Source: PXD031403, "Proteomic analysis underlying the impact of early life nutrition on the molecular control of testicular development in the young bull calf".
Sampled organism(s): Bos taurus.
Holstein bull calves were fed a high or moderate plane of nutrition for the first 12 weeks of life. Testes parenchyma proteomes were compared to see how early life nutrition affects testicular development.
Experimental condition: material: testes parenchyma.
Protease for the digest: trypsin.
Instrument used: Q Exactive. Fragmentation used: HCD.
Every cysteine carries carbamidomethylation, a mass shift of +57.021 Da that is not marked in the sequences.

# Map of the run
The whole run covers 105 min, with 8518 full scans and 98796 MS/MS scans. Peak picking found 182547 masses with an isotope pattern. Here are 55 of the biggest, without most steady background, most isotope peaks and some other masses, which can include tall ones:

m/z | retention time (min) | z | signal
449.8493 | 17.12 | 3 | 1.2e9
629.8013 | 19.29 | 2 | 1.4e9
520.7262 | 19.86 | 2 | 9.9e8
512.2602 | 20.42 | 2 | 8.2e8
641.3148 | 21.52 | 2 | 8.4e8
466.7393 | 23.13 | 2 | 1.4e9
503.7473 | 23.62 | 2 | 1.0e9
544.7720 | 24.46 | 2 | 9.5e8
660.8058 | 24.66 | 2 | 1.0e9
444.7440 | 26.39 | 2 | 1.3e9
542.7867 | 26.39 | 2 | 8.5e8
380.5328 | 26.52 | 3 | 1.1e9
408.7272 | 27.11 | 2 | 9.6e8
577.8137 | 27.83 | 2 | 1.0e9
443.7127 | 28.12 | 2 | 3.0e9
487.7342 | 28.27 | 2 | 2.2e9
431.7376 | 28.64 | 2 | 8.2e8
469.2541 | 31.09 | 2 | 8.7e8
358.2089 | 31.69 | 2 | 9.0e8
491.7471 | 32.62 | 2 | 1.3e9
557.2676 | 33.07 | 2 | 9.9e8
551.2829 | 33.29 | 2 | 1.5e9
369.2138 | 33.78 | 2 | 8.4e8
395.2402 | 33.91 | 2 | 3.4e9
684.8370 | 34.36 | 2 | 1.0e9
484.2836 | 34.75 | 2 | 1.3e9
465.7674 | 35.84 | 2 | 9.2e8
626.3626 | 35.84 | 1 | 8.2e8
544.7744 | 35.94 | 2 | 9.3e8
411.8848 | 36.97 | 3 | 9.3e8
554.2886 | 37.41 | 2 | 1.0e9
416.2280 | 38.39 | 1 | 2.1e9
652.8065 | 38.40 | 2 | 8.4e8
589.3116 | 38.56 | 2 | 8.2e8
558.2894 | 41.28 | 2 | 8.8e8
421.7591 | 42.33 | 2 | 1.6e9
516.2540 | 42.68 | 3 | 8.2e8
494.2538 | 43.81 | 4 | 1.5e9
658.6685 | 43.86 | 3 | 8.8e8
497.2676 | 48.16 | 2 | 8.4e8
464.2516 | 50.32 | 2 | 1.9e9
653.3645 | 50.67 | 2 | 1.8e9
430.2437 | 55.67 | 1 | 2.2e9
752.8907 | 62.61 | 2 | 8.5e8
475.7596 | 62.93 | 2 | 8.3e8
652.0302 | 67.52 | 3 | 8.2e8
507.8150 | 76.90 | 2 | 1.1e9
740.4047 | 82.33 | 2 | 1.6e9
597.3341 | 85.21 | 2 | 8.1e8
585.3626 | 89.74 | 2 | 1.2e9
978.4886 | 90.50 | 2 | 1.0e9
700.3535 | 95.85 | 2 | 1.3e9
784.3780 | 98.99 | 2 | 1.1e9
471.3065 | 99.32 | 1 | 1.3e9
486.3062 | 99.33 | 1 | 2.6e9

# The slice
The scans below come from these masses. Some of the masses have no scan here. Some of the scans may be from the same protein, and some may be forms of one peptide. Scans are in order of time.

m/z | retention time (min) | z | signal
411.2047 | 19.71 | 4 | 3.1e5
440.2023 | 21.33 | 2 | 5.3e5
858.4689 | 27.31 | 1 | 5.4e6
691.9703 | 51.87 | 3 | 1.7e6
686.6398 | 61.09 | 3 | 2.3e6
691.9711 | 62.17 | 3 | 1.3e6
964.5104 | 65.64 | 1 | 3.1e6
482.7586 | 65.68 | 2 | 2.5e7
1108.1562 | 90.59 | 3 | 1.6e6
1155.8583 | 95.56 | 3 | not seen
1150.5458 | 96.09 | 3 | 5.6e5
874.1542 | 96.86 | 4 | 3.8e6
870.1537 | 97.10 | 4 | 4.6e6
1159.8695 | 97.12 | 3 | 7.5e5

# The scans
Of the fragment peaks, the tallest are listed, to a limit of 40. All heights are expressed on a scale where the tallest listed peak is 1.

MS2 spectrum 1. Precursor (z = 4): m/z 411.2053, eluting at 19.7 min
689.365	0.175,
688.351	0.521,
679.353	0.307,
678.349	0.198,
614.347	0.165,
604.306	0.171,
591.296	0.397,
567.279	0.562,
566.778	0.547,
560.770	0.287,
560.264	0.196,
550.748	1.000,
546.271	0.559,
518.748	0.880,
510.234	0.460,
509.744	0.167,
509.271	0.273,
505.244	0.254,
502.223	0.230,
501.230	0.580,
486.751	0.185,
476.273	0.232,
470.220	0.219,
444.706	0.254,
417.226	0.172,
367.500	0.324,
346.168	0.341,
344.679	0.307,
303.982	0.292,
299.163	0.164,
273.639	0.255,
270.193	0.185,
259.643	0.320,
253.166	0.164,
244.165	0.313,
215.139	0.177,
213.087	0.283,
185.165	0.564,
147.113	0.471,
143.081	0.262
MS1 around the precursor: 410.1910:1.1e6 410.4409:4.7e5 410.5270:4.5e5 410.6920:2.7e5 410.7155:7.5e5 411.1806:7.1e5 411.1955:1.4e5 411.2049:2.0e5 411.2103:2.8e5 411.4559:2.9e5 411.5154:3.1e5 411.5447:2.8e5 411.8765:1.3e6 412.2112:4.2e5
Leading candidate: IVHGTHGSGESATNFK (prob. 0.60)
From: Tyrosyl-DNA phosphodiesterase 1 (TDP1, A0AAA9T3H0), if the peptide is right
Fragment annotation:
| m/z | ion |
|---|---|
| 147.11 | y1+ |
| 509.27 | y4+ |
| 510.23 | y15+++ |
| 567.28 | b12++ |
| 185.17 | a2+ |

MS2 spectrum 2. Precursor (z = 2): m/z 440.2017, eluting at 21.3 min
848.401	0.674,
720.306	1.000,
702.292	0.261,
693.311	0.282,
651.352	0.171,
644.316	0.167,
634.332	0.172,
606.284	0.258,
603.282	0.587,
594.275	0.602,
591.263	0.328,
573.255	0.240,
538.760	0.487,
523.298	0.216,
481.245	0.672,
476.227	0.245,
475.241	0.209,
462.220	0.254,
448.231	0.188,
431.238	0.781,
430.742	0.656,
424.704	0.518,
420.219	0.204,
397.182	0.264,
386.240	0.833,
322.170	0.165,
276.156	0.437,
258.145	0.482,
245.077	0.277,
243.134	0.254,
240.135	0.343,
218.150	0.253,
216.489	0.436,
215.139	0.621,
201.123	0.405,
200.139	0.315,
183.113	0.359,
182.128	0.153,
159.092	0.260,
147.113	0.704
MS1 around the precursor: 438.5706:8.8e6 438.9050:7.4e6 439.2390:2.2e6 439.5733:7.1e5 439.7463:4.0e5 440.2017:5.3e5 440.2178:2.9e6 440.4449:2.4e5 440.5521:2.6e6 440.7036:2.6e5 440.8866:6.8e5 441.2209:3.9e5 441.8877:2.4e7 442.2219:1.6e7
Leading candidate: WSADTSGR (prob. 0.90)
From: Tyrosyl-DNA phosphodiesterase 1 (TDP1, A0AAA9T3H0)
Fragment annotation:
| m/z | ion |
|---|---|
| 420.22 | y4+ |
| 606.28 | y6+ |
| 693.31 | y7+ |
| 159.09 | imm W |

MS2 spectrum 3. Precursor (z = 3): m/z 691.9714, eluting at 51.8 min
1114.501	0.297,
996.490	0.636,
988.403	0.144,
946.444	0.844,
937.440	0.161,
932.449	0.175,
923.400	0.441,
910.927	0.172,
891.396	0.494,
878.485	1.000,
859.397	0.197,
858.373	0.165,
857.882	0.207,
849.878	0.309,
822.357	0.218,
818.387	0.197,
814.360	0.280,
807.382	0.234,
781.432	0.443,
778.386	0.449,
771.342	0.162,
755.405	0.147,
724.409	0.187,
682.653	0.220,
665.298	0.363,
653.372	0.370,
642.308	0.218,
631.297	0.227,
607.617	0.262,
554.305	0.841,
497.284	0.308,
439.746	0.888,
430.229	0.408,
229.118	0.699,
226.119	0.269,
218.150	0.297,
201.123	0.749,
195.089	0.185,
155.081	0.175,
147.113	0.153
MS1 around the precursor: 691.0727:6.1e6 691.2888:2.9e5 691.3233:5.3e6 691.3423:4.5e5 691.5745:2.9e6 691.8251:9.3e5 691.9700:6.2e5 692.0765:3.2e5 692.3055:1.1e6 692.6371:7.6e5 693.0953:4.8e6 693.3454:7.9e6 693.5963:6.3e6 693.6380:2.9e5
Leading candidate: VEMASGEERAEALEM[Oxidation]MM[Oxidation]K (prob. 0.30); VEMASGEERAEALEM[Oxidation]M[Oxidation]MK (prob. 0.30); VEMASGEERAEALEMM[Oxidation]M[Oxidation]K (prob. 0.15)
From: Microtubule-associated protein 4 (MAP4, P36225), if the peptide is right
Fragment annotation, taking the likeliest candidate:
| m/z | ion |
|---|---|
| 147.11 | y1+ |
| 814.36 | y6+ |
| 822.36 | y14++ |
| 857.88 | y15++ |
| 923.40 | y16++ |
| 229.12 | b2+ |
| 891.40 | y16-CH4SO++ |
| 201.12 | a2+ |

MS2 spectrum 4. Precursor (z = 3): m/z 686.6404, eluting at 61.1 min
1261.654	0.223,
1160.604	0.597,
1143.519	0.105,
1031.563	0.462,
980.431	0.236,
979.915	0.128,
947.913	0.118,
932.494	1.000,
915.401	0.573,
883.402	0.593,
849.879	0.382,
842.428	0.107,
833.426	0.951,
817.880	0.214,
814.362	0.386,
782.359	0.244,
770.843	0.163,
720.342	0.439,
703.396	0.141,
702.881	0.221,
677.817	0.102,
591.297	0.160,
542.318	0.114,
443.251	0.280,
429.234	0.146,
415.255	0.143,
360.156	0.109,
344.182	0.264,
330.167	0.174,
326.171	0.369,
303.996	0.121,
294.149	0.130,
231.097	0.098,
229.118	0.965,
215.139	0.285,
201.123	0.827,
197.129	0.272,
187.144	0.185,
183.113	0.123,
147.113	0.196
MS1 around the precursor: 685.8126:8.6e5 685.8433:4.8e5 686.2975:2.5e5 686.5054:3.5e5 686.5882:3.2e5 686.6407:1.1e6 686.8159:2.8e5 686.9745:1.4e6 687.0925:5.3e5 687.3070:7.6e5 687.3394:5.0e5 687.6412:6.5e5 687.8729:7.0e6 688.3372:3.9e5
Leading candidate: VEMASGEERAEALEMMM[Oxidation]K (prob. 0.80); VEMASGEERAEALEM[Oxidation]MMK (prob. 0.05); VEMASGEERAEALEMM[Oxidation]MK (prob. 0.05)
From: Microtubule-associated protein 4 (MAP4, P36225)
Fragment annotation, taking the likeliest candidate:
| m/z | ion |
|---|---|
| 147.11 | y1+ |
| 294.15 | y2+ |
| 677.82 | y11++ |
| 770.84 | y13++ |
| 814.36 | y14++ |
| 849.88 | y15++ |
| 915.40 | y16++ |
| 979.92 | y17++ |
| 229.12 | b2+ |
| 360.16 | b3+ |
| 980.43 | y8-H2O+ |
| 782.36 | y14-CH4SO++ |
| 817.88 | y15-CH4SO++ |
| 883.40 | y16-CH4SO++ |
| 201.12 | a2+ |

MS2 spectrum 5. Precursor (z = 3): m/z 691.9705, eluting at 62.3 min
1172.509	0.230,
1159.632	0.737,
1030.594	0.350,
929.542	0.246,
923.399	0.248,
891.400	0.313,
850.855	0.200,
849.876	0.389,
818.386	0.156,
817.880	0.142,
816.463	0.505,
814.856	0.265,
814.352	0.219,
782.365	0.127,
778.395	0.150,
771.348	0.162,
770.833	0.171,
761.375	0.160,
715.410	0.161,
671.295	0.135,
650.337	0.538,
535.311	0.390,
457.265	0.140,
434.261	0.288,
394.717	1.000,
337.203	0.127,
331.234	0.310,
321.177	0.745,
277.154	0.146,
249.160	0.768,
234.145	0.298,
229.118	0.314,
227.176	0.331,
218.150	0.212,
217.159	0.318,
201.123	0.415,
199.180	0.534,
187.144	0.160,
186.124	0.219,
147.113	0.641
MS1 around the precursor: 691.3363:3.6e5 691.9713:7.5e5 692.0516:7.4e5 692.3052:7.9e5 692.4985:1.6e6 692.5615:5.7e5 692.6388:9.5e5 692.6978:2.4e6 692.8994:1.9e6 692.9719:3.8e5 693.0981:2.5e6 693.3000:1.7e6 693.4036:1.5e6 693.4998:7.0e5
Leading candidate: VEM[Oxidation]ASGEERAEALEM[Oxidation]MMK (prob. 0.45); VEM[Oxidation]ASGEERAEALEMM[Oxidation]MK (prob. 0.25); VEM[Oxidation]ASGEERAEALEMMM[Oxidation]K (prob. 0.20)
From: Microtubule-associated protein 4 (MAP4, P36225)
Fragment annotation, taking the likeliest candidate:
| m/z | ion |
|---|---|
| 147.11 | y1+ |
| 770.83 | y13++ |
| 814.35 | y14++ |
| 849.88 | y15++ |
| 923.40 | y16++ |
| 229.12 | b2+ |
| 782.37 | y14-CH4SO++ |
| 817.88 | y15-CH4SO++ |
| 891.40 | y16-CH4SO++ |
| 201.12 | a2+ |
| 814.86 | y14++ M+1 |
| 818.39 | y15-CH4SO++ M+1 |

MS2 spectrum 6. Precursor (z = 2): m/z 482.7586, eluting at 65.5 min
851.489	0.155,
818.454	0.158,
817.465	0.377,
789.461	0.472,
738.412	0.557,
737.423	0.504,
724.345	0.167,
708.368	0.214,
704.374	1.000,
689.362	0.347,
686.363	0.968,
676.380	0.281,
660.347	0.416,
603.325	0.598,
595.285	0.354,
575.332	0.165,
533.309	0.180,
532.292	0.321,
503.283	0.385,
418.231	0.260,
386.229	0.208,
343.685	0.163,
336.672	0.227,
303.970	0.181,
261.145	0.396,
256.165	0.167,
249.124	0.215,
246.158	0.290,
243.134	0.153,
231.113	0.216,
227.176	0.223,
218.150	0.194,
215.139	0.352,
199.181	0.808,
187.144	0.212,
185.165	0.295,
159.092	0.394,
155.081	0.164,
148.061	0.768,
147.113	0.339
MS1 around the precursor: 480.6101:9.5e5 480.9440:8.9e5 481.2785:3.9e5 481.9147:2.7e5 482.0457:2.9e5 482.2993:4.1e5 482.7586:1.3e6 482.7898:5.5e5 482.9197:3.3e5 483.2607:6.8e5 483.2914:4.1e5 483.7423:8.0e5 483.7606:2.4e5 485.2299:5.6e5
Leading candidate: RDFIATLE (prob. 0.95)
From: Microtubule-associated protein 4 (MAP4, P36225)
Fragment annotation:
| m/z | ion |
|---|---|
| 148.06 | y1+ |
| 261.15 | y2+ |
| 532.29 | b4+ |
| 603.33 | b5+ |
| 704.37 | b6+ |
| 817.47 | b7+ |
| 243.13 | y2-H2O+ |
| 686.36 | b6-H2O+ |
| 343.69 | b6-H2O++ |
| 575.33 | a5+ |
| 676.38 | a6+ |
| 789.46 | a7+ |

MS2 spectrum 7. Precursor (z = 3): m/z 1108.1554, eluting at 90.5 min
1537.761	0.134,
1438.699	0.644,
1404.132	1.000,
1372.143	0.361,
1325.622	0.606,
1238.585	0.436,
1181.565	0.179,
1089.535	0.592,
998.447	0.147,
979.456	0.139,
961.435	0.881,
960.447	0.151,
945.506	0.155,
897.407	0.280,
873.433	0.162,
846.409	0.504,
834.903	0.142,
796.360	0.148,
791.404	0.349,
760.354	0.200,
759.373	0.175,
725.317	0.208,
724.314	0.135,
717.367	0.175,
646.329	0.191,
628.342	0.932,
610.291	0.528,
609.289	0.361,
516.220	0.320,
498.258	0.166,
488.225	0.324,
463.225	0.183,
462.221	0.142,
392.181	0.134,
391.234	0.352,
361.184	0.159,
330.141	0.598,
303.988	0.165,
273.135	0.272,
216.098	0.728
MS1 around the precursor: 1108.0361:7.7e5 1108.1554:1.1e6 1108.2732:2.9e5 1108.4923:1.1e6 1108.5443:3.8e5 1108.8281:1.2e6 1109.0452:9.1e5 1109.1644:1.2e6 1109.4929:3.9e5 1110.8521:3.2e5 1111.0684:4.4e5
Leading candidate: SQNWPENTNFCFEPEHM[Oxidation]VNPIQTDPFK (prob. 0.50); SQNWPENTNFCFEP[Oxidation]EHMVNPIQTDPFK (prob. 0.10)
From: Microtubule-associated protein 4 (MAP4, P36225), if the peptide is right
Fragment annotation, taking the likeliest candidate:
| m/z | ion |
|---|---|
| 391.23 | y3+ |
| 945.51 | y8+ |
| 834.90 | y14++ |
| 1404.13 | y23++ |
| 998.45 | y24+++ |
| 216.10 | b2+ |
| 330.14 | b3+ |
| 516.22 | b4+ |
| 488.23 | a4+ |

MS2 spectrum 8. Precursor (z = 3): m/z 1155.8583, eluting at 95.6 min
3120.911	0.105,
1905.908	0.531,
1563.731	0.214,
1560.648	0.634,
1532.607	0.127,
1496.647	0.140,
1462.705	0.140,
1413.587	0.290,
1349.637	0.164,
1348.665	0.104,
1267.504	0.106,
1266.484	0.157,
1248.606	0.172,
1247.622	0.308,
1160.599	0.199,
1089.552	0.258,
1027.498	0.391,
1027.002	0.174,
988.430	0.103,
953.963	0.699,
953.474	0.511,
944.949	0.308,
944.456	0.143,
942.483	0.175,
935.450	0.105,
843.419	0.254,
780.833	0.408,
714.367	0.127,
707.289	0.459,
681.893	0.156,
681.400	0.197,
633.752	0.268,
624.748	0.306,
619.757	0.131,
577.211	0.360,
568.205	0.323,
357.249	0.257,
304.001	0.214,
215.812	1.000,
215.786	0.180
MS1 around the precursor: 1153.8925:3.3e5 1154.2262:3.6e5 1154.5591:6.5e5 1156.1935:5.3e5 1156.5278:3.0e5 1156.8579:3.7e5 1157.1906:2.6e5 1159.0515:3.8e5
Leading candidate: M[Oxidation]HHDDGLEDSLFFPSGTTNTSAFVEQNDPLK (prob. 0.90)
From: a variant or close relative of Microtubule-associated protein 4 (MAP4, P36225)
Fragment annotation:
| m/z | ion |
|---|---|
| 357.25 | y3+ |
| 714.37 | y6+ |
| 843.42 | y7+ |
| 942.48 | y8+ |
| 1089.55 | y9+ |
| 1160.60 | y10+ |
| 1247.62 | y11+ |
| 1348.67 | y12+ |
| 1462.71 | y13+ |
| 1905.91 | y18+ |
| 953.47 | y18++ |
| 1027.00 | y19++ |
| 577.21 | b10++ |
| 1266.48 | b11+ |
| 633.75 | b11++ |
| 1413.59 | b12+ |
| 707.29 | b12++ |
| 1560.65 | b13+ |
| 780.83 | b13++ |
| 944.46 | y18-H2O++ |
| 944.95 | y18-NH3++ |
| 568.21 | b10-H2O++ |
| 624.75 | b11-H2O++ |
| 1496.65 | b13-CH4SO+ |
| 1027.50 | y19++ M+1 |

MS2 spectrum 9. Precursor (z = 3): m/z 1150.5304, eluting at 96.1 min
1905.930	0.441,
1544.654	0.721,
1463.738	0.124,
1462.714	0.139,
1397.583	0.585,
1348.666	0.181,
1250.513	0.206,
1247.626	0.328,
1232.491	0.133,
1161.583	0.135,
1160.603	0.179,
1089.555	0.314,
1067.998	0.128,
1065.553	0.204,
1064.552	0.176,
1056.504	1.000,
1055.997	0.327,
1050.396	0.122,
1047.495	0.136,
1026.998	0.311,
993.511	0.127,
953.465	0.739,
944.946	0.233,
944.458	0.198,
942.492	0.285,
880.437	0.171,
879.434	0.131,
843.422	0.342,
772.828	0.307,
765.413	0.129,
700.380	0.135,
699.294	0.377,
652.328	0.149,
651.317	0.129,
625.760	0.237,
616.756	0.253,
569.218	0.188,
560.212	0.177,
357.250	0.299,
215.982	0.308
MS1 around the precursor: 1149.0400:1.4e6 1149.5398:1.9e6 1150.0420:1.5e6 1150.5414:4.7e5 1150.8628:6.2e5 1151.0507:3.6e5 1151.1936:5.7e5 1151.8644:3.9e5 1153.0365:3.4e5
Relative to scan 8, the neutral mass is about 15.98 Da lighter. Shared peaks include scan 8's y9+, y10+, y11+, y12+, y13+, y18+, y18++ and y19++. Moved by the same mass, divided by the ion's charge: scan 8's b10++ to 569.22, b11+ to 1250.51, b11++ to 625.76, b12+ to 1397.58, b12++ to 699.29.
Leading candidate: MHHDDGLEDSLFFPSGTTNTSAFVEQNDPLK (prob. 0.90)
From: a variant or close relative of Microtubule-associated protein 4 (MAP4, P36225)
Fragment annotation:
| m/z | ion |
|---|---|
| 357.25 | y3+ |
| 843.42 | y7+ |
| 942.49 | y8+ |
| 1089.56 | y9+ |
| 1160.60 | y10+ |
| 1247.63 | y11+ |
| 1348.67 | y12+ |
| 1462.71 | y13+ |
| 1905.93 | y18+ |
| 953.47 | y18++ |
| 1027.00 | y19++ |
| 1050.40 | b9+ |
| 569.22 | b10++ |
| 1250.51 | b11+ |
| 625.76 | b11++ |
| 1397.58 | b12+ |
| 699.29 | b12++ |
| 1544.65 | b13+ |
| 772.83 | b13++ |
| 944.46 | y18-H2O++ |
| 944.95 | y18-NH3++ |
| 560.21 | b10-H2O++ |
| 1232.49 | b11-H2O+ |
| 616.76 | b11-H2O++ |

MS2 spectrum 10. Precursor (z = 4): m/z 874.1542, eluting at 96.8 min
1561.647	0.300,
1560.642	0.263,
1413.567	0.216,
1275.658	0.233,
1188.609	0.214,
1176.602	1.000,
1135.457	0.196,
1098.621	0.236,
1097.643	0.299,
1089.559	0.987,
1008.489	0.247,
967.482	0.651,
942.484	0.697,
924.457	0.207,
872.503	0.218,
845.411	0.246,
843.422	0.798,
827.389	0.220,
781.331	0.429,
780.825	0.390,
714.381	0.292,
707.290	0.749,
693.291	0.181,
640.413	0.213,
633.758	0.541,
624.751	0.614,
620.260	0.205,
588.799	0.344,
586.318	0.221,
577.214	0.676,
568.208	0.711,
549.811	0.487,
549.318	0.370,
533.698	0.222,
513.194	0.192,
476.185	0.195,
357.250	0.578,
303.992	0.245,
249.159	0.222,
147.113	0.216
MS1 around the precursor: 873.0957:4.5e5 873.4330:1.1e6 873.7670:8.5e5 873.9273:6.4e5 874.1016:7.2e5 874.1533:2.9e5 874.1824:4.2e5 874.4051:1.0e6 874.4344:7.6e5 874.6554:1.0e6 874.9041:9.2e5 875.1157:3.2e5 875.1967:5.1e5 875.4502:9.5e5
Leading candidate: M[Oxidation]HHDDGLEDSLFFPSGTTNTSVFVEQNDPLK (prob. 0.99)
From: Microtubule-associated protein 4 (MAP4, P36225)
Fragment annotation:
| m/z | ion |
|---|---|
| 147.11 | y1+ |
| 357.25 | y3+ |
| 586.32 | y5+ |
| 714.38 | y6+ |
| 843.42 | y7+ |
| 942.48 | y8+ |
| 1089.56 | y9+ |
| 1275.66 | y11+ |
| 967.48 | y18++ |
| 476.19 | b8++ |
| 533.70 | b9++ |
| 577.21 | b10++ |
| 633.76 | b11++ |
| 1413.57 | b12+ |
| 707.29 | b12++ |
| 1560.64 | b13+ |
| 780.83 | b13++ |
| 568.21 | b10-H2O++ |
| 624.75 | b11-H2O++ |
| 781.33 | b13++ M+1 |
| 1561.65 | b13+ M+1 |

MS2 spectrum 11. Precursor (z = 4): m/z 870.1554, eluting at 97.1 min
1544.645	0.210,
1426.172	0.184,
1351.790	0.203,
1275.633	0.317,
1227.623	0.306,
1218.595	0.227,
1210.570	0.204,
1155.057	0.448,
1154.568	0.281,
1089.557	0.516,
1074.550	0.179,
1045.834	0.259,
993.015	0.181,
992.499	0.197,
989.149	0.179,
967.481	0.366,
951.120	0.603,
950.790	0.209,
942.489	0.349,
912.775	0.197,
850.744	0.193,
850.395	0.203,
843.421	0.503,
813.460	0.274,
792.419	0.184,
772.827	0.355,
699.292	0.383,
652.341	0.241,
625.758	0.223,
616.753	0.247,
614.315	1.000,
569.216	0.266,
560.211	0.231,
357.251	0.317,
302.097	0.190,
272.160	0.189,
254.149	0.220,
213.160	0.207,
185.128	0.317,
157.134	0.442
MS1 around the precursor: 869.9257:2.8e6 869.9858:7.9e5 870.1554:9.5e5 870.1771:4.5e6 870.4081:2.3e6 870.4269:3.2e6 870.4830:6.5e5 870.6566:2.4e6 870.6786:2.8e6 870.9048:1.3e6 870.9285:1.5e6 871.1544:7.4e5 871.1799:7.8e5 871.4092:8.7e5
Compared with scan 10, this peptide measures about 16.00 Da lighter. Shared peaks include scan 10's y3+, y7+, y8+, y9+ and y18++. Shifted by that mass, divided by the ion's charge: scan 10's b10++ to 569.22, b11++ to 625.76, b12++ to 699.29, b13+ to 1544.65, b13++ to 772.83.
Leading candidate: MHHDDGLEDSLFFPSGTTNTSVFVEQNDPLK (prob. 0.90)
From: Microtubule-associated protein 4 (MAP4, P36225)
Fragment annotation:
| m/z | ion |
|---|---|
| 357.25 | y3+ |
| 843.42 | y7+ |
| 942.49 | y8+ |
| 1089.56 | y9+ |
| 967.48 | y18++ |
| 569.22 | b10++ |
| 625.76 | b11++ |
| 699.29 | b12++ |
| 1544.65 | b13+ |
| 772.83 | b13++ |
| 560.21 | b10-H2O++ |
| 616.75 | b11-H2O++ |

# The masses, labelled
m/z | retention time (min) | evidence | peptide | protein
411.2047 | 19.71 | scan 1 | IVHGTHGSGESATNFK (uncertain) | TDP1, if the peptide is right
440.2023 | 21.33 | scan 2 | WSADTSGR | TDP1
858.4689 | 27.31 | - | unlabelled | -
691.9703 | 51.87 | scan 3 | VEMASGEERAEALEM[Oxidation]MM[Oxidation]K (only a guess) | MAP4, if the peptide is right
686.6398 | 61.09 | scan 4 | VEMASGEERAEALEMMM[Oxidation]K (site uncertain) | MAP4
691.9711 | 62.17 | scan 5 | VEM[Oxidation]ASGEERAEALEM[Oxidation]MMK (site uncertain) | MAP4
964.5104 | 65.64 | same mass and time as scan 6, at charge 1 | RDFIATLE | MAP4
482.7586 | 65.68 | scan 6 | RDFIATLE | MAP4
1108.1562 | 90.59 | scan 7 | SQNWPENTNFCFEPEHM[Oxidation]VNPIQTDPFK (only a guess) | MAP4, if the peptide is right
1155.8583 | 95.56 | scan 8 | M[Oxidation]HHDDGLEDSLFFPSGTTNTSAFVEQNDPLK | a variant or close relative of MAP4
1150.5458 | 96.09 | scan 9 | MHHDDGLEDSLFFPSGTTNTSAFVEQNDPLK | a variant or close relative of MAP4
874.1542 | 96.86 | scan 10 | M[Oxidation]HHDDGLEDSLFFPSGTTNTSVFVEQNDPLK | MAP4
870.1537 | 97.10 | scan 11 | MHHDDGLEDSLFFPSGTTNTSVFVEQNDPLK | MAP4
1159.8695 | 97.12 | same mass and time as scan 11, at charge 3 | MHHDDGLEDSLFFPSGTTNTSVFVEQNDPLK | MAP4

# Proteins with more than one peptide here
- Scans 4, 5, 6, 8, 9, 10 and 11: 4 peptides of Microtubule-associated protein 4 (MAP4, P36225) or of its close relatives. Scans 3 and 7 may belong here too.